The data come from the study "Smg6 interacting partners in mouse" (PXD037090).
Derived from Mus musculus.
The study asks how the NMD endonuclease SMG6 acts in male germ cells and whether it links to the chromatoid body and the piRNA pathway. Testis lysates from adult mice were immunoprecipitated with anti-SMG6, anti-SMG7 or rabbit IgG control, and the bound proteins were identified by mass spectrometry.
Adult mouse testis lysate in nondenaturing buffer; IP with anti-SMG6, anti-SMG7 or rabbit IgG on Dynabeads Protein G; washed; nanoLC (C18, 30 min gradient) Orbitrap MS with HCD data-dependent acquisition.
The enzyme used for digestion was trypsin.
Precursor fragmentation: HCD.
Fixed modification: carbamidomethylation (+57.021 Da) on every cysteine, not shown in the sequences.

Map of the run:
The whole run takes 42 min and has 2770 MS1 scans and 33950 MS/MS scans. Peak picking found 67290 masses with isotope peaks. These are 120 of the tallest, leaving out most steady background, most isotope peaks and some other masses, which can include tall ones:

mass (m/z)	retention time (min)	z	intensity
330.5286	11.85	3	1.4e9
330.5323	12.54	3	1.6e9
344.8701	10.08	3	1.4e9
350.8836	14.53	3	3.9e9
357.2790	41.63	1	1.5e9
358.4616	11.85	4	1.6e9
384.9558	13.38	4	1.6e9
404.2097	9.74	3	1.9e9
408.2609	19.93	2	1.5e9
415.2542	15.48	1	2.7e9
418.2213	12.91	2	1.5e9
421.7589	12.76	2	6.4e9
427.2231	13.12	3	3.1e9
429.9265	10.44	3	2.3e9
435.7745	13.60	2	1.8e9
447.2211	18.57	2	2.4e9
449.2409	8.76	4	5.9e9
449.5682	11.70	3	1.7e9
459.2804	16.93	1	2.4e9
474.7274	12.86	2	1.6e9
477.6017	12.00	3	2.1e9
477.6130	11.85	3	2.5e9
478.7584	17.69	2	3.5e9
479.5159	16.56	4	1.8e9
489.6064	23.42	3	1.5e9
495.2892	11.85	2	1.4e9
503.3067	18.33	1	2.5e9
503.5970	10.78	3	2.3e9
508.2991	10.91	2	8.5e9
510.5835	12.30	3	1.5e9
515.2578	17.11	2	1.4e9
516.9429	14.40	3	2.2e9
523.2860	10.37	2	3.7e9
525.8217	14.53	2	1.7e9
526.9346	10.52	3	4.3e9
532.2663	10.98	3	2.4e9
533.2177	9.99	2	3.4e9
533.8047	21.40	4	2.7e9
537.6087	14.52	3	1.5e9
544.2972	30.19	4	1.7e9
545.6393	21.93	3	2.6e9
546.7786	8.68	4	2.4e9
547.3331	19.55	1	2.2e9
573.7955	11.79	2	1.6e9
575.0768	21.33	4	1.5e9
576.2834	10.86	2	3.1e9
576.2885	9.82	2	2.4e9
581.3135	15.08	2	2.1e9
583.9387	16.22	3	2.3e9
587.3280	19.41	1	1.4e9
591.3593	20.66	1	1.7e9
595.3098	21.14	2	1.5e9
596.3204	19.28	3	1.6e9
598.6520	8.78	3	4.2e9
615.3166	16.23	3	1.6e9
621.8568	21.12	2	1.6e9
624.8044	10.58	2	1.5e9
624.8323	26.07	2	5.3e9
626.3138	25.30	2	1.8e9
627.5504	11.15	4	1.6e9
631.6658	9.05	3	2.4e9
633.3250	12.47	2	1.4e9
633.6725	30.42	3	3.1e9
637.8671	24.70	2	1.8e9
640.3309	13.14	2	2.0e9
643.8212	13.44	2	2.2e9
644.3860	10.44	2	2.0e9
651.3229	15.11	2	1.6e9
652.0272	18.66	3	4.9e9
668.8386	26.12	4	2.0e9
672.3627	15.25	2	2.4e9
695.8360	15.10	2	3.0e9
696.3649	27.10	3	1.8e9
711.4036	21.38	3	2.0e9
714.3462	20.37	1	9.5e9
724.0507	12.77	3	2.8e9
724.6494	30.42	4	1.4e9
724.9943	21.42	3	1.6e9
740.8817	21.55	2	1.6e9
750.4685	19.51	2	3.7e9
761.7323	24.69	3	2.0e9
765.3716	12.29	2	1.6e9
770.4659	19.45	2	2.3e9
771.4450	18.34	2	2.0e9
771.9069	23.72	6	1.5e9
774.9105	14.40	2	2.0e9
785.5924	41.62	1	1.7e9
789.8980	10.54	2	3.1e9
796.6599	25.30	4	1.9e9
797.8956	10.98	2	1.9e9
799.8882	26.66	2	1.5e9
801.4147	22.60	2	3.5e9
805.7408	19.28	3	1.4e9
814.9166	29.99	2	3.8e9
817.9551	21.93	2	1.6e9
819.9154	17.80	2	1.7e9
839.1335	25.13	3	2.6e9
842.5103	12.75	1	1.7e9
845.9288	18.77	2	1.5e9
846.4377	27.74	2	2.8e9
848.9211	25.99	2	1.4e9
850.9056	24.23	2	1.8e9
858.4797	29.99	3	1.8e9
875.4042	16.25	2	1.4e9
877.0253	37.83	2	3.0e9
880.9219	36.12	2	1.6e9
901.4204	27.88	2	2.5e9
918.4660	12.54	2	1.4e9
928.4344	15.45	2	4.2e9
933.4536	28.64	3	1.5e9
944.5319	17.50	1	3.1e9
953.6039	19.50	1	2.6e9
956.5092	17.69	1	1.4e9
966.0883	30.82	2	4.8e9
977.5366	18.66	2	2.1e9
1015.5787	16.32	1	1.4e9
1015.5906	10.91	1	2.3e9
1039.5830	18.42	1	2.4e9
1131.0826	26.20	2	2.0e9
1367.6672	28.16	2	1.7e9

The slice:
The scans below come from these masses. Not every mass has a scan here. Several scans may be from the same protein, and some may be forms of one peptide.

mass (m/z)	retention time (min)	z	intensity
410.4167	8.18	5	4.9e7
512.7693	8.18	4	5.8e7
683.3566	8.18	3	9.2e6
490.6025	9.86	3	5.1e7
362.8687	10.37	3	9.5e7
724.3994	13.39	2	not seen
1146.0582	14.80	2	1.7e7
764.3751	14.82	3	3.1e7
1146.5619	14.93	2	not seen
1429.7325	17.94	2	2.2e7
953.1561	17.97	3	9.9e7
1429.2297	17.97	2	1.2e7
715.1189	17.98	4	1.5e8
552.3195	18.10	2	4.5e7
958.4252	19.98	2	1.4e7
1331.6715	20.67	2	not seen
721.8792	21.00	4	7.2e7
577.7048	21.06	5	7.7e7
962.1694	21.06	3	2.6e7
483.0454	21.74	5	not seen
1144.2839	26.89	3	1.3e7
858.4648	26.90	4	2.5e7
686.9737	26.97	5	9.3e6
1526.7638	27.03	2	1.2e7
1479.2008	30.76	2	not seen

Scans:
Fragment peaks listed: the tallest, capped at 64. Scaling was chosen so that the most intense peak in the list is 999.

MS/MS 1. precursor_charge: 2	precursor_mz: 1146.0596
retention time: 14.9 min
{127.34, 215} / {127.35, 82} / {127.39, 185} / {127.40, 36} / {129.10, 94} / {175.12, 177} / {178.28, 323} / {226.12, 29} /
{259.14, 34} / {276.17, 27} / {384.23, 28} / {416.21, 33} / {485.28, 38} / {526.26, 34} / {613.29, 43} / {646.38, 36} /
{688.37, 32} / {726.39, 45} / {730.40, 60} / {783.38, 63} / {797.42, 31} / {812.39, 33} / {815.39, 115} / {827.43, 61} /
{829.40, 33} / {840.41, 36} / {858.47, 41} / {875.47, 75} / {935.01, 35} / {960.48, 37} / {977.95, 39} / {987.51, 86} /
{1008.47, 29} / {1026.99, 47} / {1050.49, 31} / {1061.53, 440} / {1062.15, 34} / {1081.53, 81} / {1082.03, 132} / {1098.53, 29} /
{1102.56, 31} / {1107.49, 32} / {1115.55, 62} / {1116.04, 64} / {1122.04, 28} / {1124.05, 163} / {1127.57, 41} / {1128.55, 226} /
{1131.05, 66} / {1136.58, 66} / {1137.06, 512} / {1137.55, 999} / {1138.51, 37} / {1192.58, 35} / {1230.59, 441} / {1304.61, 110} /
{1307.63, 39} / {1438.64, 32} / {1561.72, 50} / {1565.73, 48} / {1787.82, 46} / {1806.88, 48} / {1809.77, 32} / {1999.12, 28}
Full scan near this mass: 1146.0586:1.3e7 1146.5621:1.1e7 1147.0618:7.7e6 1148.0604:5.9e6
Top candidate: KMNISRQEQDTYALSSYTR
Certainty: 99%
Next best: -
Source protein: Acetyl-CoA acetyltransferase, mitochondrial (Acat1, Q8QZT1)
Peak assignments:
y1 +R	175.12
y2 +T	276.17
y4 +SY	526.26
y5 +S	613.29
y6 +L	726.39
y7 +A	797.42
y8 +Y	960.48
y9 +T	1061.53
y11 +QD	1304.61
y13 +QE	1561.72
y18²⁺	1082.03
b6	730.40
b7 +Q	858.47
b8 +E	987.51
b9 +Q	1115.55
b10 +D	1230.59
b13 +TYA	1565.73
b13²⁺	783.38
b17²⁺	1008.47
y2-NH3	259.14
y15-NH3	1787.82
b9-NH3	1098.53
b18-NH3²⁺	1050.49
prec-H2O²⁺	1137.06
prec-NH3²⁺	1137.55
int(ISRQ)	485.28

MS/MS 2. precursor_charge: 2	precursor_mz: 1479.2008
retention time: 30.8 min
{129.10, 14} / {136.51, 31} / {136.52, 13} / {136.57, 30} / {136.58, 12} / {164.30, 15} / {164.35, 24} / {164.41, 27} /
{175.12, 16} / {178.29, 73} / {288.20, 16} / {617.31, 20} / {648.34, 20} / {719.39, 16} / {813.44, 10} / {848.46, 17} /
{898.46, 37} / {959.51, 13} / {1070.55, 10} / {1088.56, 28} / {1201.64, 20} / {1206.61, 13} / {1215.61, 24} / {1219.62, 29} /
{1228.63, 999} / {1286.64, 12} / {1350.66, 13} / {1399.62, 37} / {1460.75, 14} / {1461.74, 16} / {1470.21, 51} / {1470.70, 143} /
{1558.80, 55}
Top candidate: HNAIWQQISAGAAMGGDTMEGEWIDLR
Certainty: 60%
Next best: -
Source protein: Glycylpeptide N-tetradecanoyltransferase 2 (Nmt2, O70311), if the peptide is right
Peak assignments:
y1 +R	175.12
y2 +L	288.20
b11	1206.61
prec-H2O²⁺	1470.21
prec-NH3²⁺	1470.70

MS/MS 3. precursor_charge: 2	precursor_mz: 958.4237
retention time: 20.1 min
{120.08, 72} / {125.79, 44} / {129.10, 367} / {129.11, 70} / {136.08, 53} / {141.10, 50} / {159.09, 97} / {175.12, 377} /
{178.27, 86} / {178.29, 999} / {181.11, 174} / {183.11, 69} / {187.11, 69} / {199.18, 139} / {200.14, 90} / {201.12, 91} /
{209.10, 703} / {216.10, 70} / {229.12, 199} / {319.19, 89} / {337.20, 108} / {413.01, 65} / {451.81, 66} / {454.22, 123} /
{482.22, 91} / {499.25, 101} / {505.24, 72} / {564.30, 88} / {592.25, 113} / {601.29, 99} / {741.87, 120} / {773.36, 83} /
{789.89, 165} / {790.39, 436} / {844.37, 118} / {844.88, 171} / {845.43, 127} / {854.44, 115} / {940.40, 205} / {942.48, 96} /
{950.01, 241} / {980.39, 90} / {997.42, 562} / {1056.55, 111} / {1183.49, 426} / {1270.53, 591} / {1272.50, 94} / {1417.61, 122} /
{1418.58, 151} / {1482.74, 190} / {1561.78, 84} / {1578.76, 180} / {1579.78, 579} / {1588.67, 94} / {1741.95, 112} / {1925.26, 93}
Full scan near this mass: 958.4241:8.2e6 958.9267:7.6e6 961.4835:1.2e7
Top candidate: LDVGNFSWGSECCTRK
Certainty: 99%
Next best: -
Source protein: Small ribosomal subunit protein eS8 (Rps8, P62242)
Peak assignments:
y4	564.30
y7 +SEC	940.40
y8 +G	997.42
y9 +W	1183.49
y9²⁺	592.25
y10 +S	1270.53
y11 +F	1417.61
y13 +GN	1588.67
y14²⁺ +V	844.37
b2 +LD	229.12
b5 +VGN	499.25
y1-H2O	129.10
y8-NH3	980.39
b5-NH3	482.22
a2	201.12
imm(F)	120.08
imm(W)	159.09

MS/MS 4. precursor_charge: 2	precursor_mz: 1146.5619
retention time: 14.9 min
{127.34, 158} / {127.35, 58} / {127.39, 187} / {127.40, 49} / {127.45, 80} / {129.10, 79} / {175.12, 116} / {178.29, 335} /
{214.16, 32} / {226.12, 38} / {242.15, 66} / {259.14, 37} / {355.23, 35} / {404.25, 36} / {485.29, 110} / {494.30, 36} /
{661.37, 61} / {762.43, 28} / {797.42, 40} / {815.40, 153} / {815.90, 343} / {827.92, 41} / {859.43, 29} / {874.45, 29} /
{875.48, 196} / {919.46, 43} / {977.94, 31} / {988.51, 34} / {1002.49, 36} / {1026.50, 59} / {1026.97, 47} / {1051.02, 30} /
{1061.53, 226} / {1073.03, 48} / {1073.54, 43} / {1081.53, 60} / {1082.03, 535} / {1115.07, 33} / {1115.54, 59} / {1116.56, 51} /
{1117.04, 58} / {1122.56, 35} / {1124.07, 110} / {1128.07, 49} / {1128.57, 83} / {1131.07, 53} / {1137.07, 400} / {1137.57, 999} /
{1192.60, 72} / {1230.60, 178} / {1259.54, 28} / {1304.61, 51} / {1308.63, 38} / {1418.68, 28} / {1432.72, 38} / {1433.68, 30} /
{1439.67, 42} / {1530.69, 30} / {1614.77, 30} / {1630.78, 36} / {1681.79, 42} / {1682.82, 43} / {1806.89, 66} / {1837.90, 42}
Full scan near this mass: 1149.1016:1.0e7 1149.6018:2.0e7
Top candidate: KMNISRQEQDTYALSSYTR at M+1
Certainty: 90%
Next best: -
Source protein: Acetyl-CoA acetyltransferase, mitochondrial (Acat1, Q8QZT1)
Peak assignments:
y1 +R	175.12
y7	797.42
y9 +TY	1061.53
y11 +QD	1304.61
y12 +E	1433.68
b10	1230.60
y2-NH3	259.14
y18-H2O²⁺	1073.03
prec-H2O²⁺	1137.07
prec-H2O²⁺+i	1137.57

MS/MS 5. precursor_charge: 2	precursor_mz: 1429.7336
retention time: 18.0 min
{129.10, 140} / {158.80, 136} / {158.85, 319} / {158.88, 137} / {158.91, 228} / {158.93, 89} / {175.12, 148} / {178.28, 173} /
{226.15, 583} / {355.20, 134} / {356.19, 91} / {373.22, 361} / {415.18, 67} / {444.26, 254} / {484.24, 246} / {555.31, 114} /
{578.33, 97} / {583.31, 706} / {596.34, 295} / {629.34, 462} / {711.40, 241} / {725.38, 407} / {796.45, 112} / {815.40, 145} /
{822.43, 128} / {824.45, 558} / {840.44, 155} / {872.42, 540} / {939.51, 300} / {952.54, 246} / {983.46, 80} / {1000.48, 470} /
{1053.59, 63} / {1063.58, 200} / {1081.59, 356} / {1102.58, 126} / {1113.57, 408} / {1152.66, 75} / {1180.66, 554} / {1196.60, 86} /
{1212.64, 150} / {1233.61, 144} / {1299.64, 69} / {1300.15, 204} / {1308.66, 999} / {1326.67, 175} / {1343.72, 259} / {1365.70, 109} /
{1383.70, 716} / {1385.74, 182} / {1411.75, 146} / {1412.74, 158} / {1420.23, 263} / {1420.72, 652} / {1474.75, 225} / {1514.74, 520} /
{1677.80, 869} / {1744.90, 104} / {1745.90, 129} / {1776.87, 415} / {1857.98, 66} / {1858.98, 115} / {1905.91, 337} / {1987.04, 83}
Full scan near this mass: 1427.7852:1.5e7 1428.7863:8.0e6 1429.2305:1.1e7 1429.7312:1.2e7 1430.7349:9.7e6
Top candidate: AGIPKEEVKEVYMGNVIQGGEGQAPTR at M+1
Certainty: 99%
Next best: -
Source protein: Acetyl-CoA acetyltransferase, mitochondrial (Acat1, Q8QZT1)
Peak assignments:
y1 +R	175.12
y3 +PT	373.22
y4 +A	444.26
y6 +GQ	629.34
y8 +GE	815.40
y9 +G	872.42
y10 +Q	1000.48
y11 +I	1113.57
y12 +V	1212.64
y13 +N	1326.67
y14 +G	1383.70
y15 +M	1514.74
y16 +Y	1677.80
y17 +V	1776.87
y18 +E	1905.91
y24²⁺	1308.66
b6	596.34
b7 +E	725.38
b8 +V	824.45
b9 +K	952.54
b10 +E	1081.59
b11 +V	1180.66
b12 +Y	1343.72
b13 +M	1474.75
b16 +GNV	1744.90
b17 +I	1857.98
y3-NH3	356.19
y24-NH3²⁺	1300.15
b6-H2O	578.33
b10-H2O	1063.58
a8	796.45
a10	1053.59
a11	1152.66
prec-H2O²⁺	1420.23
prec-NH3²⁺	1420.72
int(PK)	226.15
int(PKE)	355.20
int(PKEE)	484.24
int(PKEEV)	583.31
int(PKEEVK)	711.40
b16+i	1745.90
b17+i	1858.98

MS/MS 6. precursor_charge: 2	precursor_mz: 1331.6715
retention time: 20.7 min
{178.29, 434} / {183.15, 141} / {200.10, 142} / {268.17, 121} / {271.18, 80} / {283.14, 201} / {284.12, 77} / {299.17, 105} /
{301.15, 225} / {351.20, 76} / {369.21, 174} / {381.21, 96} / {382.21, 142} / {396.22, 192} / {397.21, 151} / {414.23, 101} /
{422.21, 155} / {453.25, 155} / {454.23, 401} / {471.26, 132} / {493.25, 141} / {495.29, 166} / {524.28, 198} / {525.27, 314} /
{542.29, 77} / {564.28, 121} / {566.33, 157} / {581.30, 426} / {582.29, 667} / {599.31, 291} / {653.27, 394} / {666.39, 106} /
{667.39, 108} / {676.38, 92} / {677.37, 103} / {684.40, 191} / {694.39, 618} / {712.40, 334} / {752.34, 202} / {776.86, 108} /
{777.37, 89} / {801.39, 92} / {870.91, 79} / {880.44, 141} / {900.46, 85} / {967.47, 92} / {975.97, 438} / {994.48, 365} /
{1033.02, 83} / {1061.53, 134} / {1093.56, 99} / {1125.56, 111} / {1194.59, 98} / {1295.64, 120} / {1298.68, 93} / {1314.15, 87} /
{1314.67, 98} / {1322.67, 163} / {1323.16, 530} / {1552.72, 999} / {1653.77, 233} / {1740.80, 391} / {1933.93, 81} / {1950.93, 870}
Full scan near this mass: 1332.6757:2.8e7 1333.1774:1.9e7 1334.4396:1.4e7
Top candidate: QATLGAGLPISTPCTTVNKVCASGMK
Certainty: 99%
Next best: -
Source protein: Acetyl-CoA acetyltransferase, mitochondrial (Acat1, Q8QZT1)
Peak assignments:
y4	422.21
y5 +A	493.25
y6 +C	653.27
y7 +V	752.34
y8 +K	880.44
y9 +N	994.48
y11 +TV	1194.59
y12 +T	1295.64
y14 +PC	1552.72
y14²⁺	776.86
y15 +T	1653.77
y16 +S	1740.80
y16²⁺	870.91
y18 +PI	1950.93
y18²⁺	975.97
b2 +QA	200.10
b3 +T	301.15
b4 +L	414.23
b5 +G	471.26
b6 +A	542.29
b7 +G	599.31
b8 +L	712.40
y18-NH3	1933.93
y18-NH3²⁺	967.47
b3-H2O	283.14
b3-NH3	284.12
b4-H2O	396.22
b4-NH3	397.21
b5-H2O	453.25
b5-NH3	454.23
b6-H2O	524.28
b6-NH3	525.27
b7-H2O	581.30
b7-NH3	582.29
b8-H2O	694.39
a8	684.40
prec-H2O²⁺	1322.67
prec-NH3²⁺	1323.16
int(GLP)	268.17
int(LGAG)	299.17

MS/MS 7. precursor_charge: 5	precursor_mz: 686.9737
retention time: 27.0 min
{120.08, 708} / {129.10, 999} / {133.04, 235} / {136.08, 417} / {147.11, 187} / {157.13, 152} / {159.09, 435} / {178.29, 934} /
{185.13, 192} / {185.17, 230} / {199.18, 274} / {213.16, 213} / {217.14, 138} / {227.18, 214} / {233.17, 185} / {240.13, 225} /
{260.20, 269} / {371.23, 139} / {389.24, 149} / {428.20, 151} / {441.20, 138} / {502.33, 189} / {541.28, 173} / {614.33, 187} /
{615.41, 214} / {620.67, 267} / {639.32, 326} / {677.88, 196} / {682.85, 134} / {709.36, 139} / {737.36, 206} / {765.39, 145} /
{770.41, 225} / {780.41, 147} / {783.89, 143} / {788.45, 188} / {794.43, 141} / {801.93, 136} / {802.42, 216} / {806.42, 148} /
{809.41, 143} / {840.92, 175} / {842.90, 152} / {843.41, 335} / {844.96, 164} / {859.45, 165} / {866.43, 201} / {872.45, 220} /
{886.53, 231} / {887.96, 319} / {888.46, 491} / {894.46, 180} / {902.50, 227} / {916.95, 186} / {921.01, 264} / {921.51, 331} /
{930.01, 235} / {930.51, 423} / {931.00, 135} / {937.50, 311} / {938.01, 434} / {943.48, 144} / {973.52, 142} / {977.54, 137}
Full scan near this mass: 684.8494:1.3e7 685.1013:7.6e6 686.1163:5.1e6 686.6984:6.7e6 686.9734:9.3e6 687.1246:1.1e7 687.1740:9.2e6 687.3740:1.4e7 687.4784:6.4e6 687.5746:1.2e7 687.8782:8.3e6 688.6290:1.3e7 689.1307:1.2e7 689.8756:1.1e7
Top candidate: IVVHMAHALKPGEFGLASICNGGGGASALLIEKL
Certainty: 90%
Next best: -
Source protein: Acetyl-CoA acetyltransferase, mitochondrial (Acat1, Q8QZT1)
Peak assignments:
y2 +KL	260.20
y3 +E	389.24
y4 +I	502.33
y5 +L	615.41
b2 +IV	213.16
b8	859.45
b15²⁺	794.43
b18²⁺ +LAS	930.01
b24³⁺	806.42
y3-H2O	371.23
b7-H2O	770.41
b18-H2O²⁺	921.01
b18-NH3²⁺	921.51
b19-H2O²⁺	977.54
a2	185.17
imm(F)	120.08
imm(C(cam))	133.04
b18²⁺+i	930.51

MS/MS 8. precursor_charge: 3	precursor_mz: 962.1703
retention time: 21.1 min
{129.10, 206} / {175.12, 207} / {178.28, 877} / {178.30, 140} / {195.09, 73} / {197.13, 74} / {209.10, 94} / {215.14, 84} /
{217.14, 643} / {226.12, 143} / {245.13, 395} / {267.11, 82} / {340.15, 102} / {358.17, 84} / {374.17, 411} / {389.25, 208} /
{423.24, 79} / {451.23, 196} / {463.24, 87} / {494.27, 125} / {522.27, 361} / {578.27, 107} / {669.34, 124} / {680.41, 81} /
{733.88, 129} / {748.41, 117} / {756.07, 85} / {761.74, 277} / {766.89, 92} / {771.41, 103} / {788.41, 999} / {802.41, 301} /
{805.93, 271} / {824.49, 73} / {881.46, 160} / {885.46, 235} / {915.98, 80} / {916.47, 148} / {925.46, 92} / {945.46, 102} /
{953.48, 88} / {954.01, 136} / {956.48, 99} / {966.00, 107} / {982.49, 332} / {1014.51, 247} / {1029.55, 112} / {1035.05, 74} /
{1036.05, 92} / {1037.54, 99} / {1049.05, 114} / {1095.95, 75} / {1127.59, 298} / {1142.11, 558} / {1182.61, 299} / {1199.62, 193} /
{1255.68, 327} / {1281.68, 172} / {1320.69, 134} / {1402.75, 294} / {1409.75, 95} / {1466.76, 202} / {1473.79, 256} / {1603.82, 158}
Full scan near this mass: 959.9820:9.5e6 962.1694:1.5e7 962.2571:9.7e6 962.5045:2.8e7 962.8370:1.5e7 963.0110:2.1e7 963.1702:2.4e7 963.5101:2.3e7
Top candidate: MLEIDPQKVNIHGGAVSLGHPIGMSGAR
Certainty: 99%
Next best: -
Source protein: Acetyl-CoA acetyltransferase, mitochondrial (Acat1, Q8QZT1)
Peak assignments:
y1 +R	175.12
y6	578.27
y8 +PI	788.41
y9 +H	925.46
y9²⁺	463.24
y10 +G	982.49
y12 +SL	1182.61
y15 +GAV	1409.75
y16 +G	1466.76
y16²⁺	733.88
y19²⁺ +NIH	915.98
y21²⁺ +KV	1029.55
y23²⁺ +PQ	1142.11
y24²⁺ +D	1199.62
y26²⁺ +EI	1320.69
b2 +ML	245.13
b3 +E	374.17
b11	1281.68
b14²⁺ +HGG	766.89
b15 +A	1603.82
b15²⁺	802.41
b20²⁺	1049.05
b9-NH3	1037.54
a2	217.14
prec-NH3³⁺	956.48
int(HG)	195.09
int(PQ)	226.12
int(PQKVNI)	680.41
y19²⁺+i	916.47

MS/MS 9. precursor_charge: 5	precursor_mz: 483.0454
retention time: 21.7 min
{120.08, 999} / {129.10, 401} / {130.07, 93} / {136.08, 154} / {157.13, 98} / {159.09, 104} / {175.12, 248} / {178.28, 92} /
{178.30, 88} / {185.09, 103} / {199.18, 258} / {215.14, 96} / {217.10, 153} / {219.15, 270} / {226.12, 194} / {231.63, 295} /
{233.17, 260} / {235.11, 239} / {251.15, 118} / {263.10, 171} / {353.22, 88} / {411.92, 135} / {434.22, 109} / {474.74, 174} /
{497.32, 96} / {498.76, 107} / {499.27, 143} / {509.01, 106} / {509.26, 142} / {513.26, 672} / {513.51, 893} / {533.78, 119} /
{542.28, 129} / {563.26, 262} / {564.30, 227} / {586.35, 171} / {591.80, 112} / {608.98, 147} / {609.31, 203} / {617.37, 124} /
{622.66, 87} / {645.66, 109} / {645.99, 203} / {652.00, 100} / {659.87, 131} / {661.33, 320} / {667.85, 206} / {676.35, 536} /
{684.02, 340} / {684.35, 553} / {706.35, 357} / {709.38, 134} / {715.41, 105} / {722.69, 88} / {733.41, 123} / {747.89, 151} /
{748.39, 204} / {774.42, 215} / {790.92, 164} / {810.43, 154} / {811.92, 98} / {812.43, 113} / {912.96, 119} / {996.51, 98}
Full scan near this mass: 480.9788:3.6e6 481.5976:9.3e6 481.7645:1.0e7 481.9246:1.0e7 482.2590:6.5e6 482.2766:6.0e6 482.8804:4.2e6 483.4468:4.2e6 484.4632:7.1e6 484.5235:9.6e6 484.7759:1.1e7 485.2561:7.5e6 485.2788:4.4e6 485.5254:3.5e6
Top candidate: VFDPQSDKPSKWWTCFVKR
Certainty: 99%
Next best: -
Source protein: Actin-related protein 2/3 complex subunit 3 (Arpc3, Q9JM76)
Peak assignments:
y1 +R	175.12
y5	709.38
y6 +T	810.43
y7 +W	996.51
y7²⁺	498.76
y8²⁺ +W	591.80
y11²⁺ +PSK	747.89
y14²⁺ +SDK	912.96
y14³⁺	608.98
y16³⁺ +PQ	684.02
a2	219.15
int(PSKW)	499.27
imm(F)	120.08
imm(W)	159.09
y14³⁺+i	609.31
y16³⁺+i	684.35
y11²⁺+i	748.39

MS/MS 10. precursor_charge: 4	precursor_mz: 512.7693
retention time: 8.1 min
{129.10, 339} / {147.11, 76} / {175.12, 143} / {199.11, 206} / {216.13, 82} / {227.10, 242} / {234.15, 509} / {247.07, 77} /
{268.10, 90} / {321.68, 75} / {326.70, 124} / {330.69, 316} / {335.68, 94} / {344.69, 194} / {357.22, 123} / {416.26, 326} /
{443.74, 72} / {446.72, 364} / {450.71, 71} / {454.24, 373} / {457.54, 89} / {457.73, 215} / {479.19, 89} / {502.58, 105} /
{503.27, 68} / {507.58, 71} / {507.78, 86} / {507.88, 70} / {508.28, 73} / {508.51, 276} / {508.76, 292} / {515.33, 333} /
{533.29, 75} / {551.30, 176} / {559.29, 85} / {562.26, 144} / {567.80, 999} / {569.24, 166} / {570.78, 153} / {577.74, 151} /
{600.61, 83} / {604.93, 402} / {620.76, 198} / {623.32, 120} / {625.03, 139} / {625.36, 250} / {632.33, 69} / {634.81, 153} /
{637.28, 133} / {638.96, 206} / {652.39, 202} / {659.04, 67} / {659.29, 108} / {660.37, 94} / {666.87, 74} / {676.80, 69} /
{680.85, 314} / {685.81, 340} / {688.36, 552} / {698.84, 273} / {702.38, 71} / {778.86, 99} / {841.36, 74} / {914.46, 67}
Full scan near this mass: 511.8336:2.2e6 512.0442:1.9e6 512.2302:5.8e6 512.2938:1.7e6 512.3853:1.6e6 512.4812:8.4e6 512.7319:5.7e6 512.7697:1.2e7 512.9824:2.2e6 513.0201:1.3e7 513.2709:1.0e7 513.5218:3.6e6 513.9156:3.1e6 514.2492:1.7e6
Top candidate: GRHLSHPEPEQQHVIQR
Certainty: 99%
Next best: -
Source protein: Apoptotic chromatin condensation inducer in the nucleus (Acin1, Q9JIX8)
Peak assignments:
y1 +R	175.12
y3 +IQ	416.26
y4 +V	515.33
y5 +H	652.39
y5²⁺	326.70
y9²⁺	567.80
y10²⁺ +E	632.33
y11²⁺ +P	680.85
y11³⁺	454.24
b5	551.30
b6 +H	688.36
b6²⁺	344.69
b8 +PE	914.46
b8²⁺	457.73
b10²⁺ +PE	570.78
b11²⁺ +Q	634.81
b12²⁺ +Q	698.84
y9-NH3²⁺	559.29
y10-H2O²⁺	623.32
b5-H2O	533.29
b6-H2O²⁺	335.68
b10-NH3²⁺	562.26
a6	660.37
prec-NH3⁴⁺	508.51
int(PE-CO)	199.11
int(PE)	227.10
prec-NH3⁴⁺+i	508.76

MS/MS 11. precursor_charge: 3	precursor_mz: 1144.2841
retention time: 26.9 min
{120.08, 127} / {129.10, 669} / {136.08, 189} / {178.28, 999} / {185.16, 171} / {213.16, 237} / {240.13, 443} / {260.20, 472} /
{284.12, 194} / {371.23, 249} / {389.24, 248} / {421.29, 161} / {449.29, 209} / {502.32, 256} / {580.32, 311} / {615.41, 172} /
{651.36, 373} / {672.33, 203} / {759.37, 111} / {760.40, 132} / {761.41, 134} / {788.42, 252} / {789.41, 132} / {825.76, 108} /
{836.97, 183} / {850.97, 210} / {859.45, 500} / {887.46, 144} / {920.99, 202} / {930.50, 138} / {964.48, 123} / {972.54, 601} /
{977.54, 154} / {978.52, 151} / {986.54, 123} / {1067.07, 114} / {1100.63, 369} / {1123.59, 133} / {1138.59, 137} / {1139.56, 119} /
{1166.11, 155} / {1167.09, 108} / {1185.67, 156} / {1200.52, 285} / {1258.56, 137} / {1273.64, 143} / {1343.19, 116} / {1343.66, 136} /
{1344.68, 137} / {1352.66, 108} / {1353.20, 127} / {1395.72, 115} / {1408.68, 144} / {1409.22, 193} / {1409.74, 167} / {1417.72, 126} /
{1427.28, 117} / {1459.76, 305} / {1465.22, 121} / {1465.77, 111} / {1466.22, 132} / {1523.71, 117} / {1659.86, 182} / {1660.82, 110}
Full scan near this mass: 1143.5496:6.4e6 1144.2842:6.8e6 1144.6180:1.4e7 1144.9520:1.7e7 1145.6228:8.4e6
Same neutral mass as scan 7, at another charge and at about the same time. Shared peaks include that scan's b2, b8, y2, y3, y4 and y5.
Top candidate: IVVHMAHALKPGEFGLASICNGGGGASALLIEKL
Certainty: 90%
Next best: -
Source protein: Acetyl-CoA acetyltransferase, mitochondrial (Acat1, Q8QZT1)
Peak assignments:
y2 +KL	260.20
y3 +E	389.24
y4 +I	502.32
y5 +L	615.41
y13	1185.67
y15 +CN	1459.76
y17 +SI	1659.86
y24²⁺	1166.11
b2 +IV	213.16
b4 +VH	449.29
b5 +M	580.32
b6 +A	651.36
b7 +H	788.42
b8 +A	859.45
b9 +L	972.54
b10 +K	1100.63
b16²⁺	850.97
b19²⁺ +ASI	986.54
b21²⁺ +CN	1123.59
y3-H2O	371.23
b18-H2O²⁺	920.99
b19-H2O²⁺	977.54
b28-H2O²⁺	1343.19
b28-NH3²⁺	1343.66
a2	185.16
a4	421.29
prec-NH3³⁺	1138.59
int(PGE)	284.12
imm(F)	120.08

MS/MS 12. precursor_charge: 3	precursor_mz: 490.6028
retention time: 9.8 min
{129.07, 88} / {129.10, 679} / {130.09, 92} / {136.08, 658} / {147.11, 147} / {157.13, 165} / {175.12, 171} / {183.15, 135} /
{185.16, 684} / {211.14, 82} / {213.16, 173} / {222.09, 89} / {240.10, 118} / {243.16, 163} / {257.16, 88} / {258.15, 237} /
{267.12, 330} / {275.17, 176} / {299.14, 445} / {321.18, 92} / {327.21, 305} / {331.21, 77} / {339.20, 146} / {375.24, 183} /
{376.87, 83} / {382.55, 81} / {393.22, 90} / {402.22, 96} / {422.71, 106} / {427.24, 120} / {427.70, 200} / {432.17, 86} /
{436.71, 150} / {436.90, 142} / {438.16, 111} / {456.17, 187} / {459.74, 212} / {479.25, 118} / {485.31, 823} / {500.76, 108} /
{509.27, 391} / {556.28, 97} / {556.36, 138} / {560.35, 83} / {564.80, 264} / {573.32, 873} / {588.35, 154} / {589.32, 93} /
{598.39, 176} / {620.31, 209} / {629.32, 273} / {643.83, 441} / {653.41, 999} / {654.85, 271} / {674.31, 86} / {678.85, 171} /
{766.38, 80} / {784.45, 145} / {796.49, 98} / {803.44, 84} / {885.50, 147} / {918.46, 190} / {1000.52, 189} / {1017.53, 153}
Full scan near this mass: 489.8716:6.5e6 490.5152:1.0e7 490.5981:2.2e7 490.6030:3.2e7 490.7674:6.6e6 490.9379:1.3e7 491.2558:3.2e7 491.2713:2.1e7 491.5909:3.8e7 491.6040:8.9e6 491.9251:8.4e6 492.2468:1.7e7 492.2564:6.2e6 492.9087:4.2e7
Top candidate: MYHKNPTIPIQK
Certainty: 99%
Next best: -
Source protein: Glycylpeptide N-tetradecanoyltransferase 2 (Nmt2, O70311)
Peak assignments:
y1 +K	147.11
y2 +Q	275.17
y4 +PI	485.31
y4²⁺	243.16
y5 +I	598.39
y7 +PT	796.49
y10²⁺ +HKN	588.35
b3 +MYH	432.17
b5 +KN	674.31
b7²⁺ +PT	436.71
y1-H2O	129.10
y1-NH3	130.09
y2-H2O	257.16
y2-NH3	258.15
b7-H2O²⁺	427.70
a2	267.12
int(PIQ)	339.20
imm(Y)	136.08
Likely also present: IVEQDTMPPKGVR (3+, m/z 490.60): y1 175.12, b2 213.16, y3 331.21, y5 556.36, y6 653.41, y7 784.45, y8 885.50, y9 1000.52

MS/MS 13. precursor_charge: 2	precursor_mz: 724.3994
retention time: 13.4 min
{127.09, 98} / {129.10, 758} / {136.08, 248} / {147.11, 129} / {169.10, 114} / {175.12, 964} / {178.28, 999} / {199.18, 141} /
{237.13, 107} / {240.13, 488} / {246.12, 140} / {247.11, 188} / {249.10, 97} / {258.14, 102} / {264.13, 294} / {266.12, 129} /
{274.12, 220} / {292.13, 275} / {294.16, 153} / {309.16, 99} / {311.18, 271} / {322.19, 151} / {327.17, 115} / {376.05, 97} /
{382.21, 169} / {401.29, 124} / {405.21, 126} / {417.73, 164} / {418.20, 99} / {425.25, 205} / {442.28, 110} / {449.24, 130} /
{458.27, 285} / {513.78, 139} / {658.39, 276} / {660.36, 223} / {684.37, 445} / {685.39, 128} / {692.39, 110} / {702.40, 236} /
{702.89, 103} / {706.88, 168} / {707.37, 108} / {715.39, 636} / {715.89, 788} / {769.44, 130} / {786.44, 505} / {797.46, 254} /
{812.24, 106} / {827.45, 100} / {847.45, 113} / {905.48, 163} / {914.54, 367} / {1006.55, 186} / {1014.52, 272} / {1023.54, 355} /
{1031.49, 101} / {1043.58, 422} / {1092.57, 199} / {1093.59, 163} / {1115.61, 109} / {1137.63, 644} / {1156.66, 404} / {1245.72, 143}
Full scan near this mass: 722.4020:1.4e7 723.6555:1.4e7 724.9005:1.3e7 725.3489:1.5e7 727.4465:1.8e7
Top candidate: QYLEKQQELLR
Certainty: 99%
Next best: -
Source protein: Apoptotic chromatin condensation inducer in the nucleus (Acin1, Q9JIX8)
Peak assignments:
y1 +R	175.12
y3 +LL	401.29
y5 +QE	658.39
y6 +Q	786.44
y7 +K	914.54
y8 +E	1043.58
y9 +L	1156.66
y10²⁺ +Y	660.36
b2 +QY	292.13
b3 +L	405.21
y8-NH3²⁺	513.78
b2-H2O	274.12
a2	264.13
prec-H2O²⁺	715.39
prec-NH3²⁺	715.89
imm(Y)	136.08

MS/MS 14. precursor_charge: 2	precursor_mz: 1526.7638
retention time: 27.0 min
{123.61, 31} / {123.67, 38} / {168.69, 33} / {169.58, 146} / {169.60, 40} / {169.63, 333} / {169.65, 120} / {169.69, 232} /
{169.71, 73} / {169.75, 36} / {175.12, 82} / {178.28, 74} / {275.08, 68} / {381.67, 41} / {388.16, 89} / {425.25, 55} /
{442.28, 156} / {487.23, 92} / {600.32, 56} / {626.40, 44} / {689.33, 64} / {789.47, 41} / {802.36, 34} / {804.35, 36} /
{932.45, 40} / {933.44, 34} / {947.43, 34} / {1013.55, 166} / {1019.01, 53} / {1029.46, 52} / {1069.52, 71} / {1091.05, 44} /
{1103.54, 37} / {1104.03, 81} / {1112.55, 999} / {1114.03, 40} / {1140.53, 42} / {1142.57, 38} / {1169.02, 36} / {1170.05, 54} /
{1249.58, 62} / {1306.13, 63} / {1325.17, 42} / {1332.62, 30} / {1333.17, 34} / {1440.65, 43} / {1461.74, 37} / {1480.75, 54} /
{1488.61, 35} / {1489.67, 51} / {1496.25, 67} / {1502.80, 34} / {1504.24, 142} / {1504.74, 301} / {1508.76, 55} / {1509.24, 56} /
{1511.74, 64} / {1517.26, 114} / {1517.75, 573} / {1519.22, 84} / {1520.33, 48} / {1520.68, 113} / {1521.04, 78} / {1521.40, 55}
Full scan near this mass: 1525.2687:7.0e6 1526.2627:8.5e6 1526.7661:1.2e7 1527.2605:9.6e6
Top candidate: NCIVLIDSTPYRQWYESHYALPLGR at M+1
Certainty: 85%
Next best: -
Source protein: Small ribosomal subunit protein eS8 (Rps8, P62242)
Peak assignments:
y1 +R	175.12
y4 +PLG	442.28
y6 +AL	626.40
y7 +Y	789.47
y9 +SH	1013.55
y18²⁺	1112.55
y19²⁺ +D	1170.05
b2 +NC	275.08
b3 +I	388.16
b4 +V	487.23
b5 +L	600.32
y4-NH3	425.25
y18-H2O²⁺	1103.54
y18-NH3²⁺	1104.03
prec-H2O²⁺	1517.26
prec-NH3²⁺	1517.75

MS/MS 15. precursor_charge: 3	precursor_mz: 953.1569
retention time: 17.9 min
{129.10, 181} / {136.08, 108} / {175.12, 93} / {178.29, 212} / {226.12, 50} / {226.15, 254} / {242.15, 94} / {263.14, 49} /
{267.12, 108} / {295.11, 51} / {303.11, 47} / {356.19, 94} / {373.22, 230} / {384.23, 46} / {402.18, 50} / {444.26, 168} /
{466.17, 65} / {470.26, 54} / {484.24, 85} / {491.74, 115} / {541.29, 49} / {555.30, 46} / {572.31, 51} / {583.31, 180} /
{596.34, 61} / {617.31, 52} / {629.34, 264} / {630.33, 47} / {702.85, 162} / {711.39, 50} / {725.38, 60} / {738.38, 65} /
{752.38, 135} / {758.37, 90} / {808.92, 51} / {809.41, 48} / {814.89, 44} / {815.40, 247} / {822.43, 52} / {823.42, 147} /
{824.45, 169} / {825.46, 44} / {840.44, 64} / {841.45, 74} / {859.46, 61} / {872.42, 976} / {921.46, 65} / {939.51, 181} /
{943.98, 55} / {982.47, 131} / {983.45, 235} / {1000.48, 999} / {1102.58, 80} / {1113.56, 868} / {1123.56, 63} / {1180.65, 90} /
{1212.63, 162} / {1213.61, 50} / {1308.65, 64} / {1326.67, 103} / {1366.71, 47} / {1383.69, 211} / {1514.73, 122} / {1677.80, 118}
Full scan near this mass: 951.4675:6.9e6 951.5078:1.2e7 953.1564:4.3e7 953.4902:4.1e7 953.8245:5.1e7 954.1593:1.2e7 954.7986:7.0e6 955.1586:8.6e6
Top candidate: AGIPKEEVKEVYMGNVIQGGEGQAPTR
Certainty: 99%
Next best: -
Source protein: Acetyl-CoA acetyltransferase, mitochondrial (Acat1, Q8QZT1)
Peak assignments:
y1 +R	175.12
y3 +PT	373.22
y4 +A	444.26
y5 +Q	572.31
y6 +G	629.34
y7 +E	758.37
y8 +G	815.40
y9 +G	872.42
y10 +Q	1000.48
y11 +I	1113.56
y12 +V	1212.63
y13 +N	1326.67
y14 +G	1383.69
y15 +M	1514.73
y16 +Y	1677.80
y24²⁺	1308.65
b3 +AGI	242.15
b6 +PKE	596.34
b7 +E	725.38
b8 +V	824.45
b10²⁺ +KE	541.29
b11 +V	1180.65
b15²⁺	823.42
y3-NH3	356.19
y10-H2O	982.47
y10-NH3	983.45
y10-H2O²⁺	491.74
int(PK)	226.15
int(VY)	263.14
int(YM-CO)	267.12
int(YM)	295.11
int(MGN)	303.11
int(YMGN)	466.17
int(PKEE)	484.24
int(PKEEV)	583.31
imm(Y)	136.08

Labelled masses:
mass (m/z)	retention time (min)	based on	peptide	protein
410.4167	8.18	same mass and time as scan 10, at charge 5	GRHLSHPEPEQQHVIQR	Acin1
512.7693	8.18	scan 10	GRHLSHPEPEQQHVIQR	Acin1
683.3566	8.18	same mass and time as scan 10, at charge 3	GRHLSHPEPEQQHVIQR	Acin1
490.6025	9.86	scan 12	MYHKNPTIPIQK	Nmt2
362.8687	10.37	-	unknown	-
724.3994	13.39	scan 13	QYLEKQQELLR	Acin1
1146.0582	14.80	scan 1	KMNISRQEQDTYALSSYTR	Acat1
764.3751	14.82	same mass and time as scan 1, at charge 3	KMNISRQEQDTYALSSYTR	Acat1
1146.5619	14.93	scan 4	KMNISRQEQDTYALSSYTR at M+1	Acat1
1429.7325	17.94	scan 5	AGIPKEEVKEVYMGNVIQGGEGQAPTR at M+1	Acat1
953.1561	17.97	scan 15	AGIPKEEVKEVYMGNVIQGGEGQAPTR	Acat1
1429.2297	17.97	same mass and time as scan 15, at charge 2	AGIPKEEVKEVYMGNVIQGGEGQAPTR	Acat1
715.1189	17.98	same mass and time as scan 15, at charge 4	AGIPKEEVKEVYMGNVIQGGEGQAPTR	Acat1
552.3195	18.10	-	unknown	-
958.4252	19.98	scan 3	LDVGNFSWGSECCTRK	Rps8
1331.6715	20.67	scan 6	QATLGAGLPISTPCTTVNKVCASGMK	Acat1
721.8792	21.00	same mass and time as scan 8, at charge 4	MLEIDPQKVNIHGGAVSLGHPIGMSGAR	Acat1
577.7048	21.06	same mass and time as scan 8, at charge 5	MLEIDPQKVNIHGGAVSLGHPIGMSGAR	Acat1
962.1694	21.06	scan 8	MLEIDPQKVNIHGGAVSLGHPIGMSGAR	Acat1
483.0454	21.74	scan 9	VFDPQSDKPSKWWTCFVKR	Arpc3
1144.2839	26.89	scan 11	IVVHMAHALKPGEFGLASICNGGGGASALLIEKL	Acat1
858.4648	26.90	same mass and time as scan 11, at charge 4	IVVHMAHALKPGEFGLASICNGGGGASALLIEKL	Acat1
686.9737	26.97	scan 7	IVVHMAHALKPGEFGLASICNGGGGASALLIEKL	Acat1
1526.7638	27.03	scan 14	NCIVLIDSTPYRQWYESHYALPLGR at M+1	Rps8
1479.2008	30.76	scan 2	HNAIWQQISAGAAMGGDTMEGEWIDLR (uncertain)	Nmt2, if the peptide is right

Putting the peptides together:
- Scans 1, 4, 5, 6, 7, 8, 11 and 15: 5 peptides of Acetyl-CoA acetyltransferase, mitochondrial (Acat1, Q8QZT1). These scans cover residues 76-128, 200-218 and 363-424 of its 424 residues.
- Scans 3 and 14: 2 peptides of Small ribosomal subunit protein eS8 (Rps8, P62242). These scans cover residues 60-75 and 99-123 of its 208 residues.
- Scans 10 and 13: 2 peptides of Apoptotic chromatin condensation inducer in the nucleus (Acin1, Q9JIX8). These scans cover residues 139-149 and 706-722 of its 1338 residues.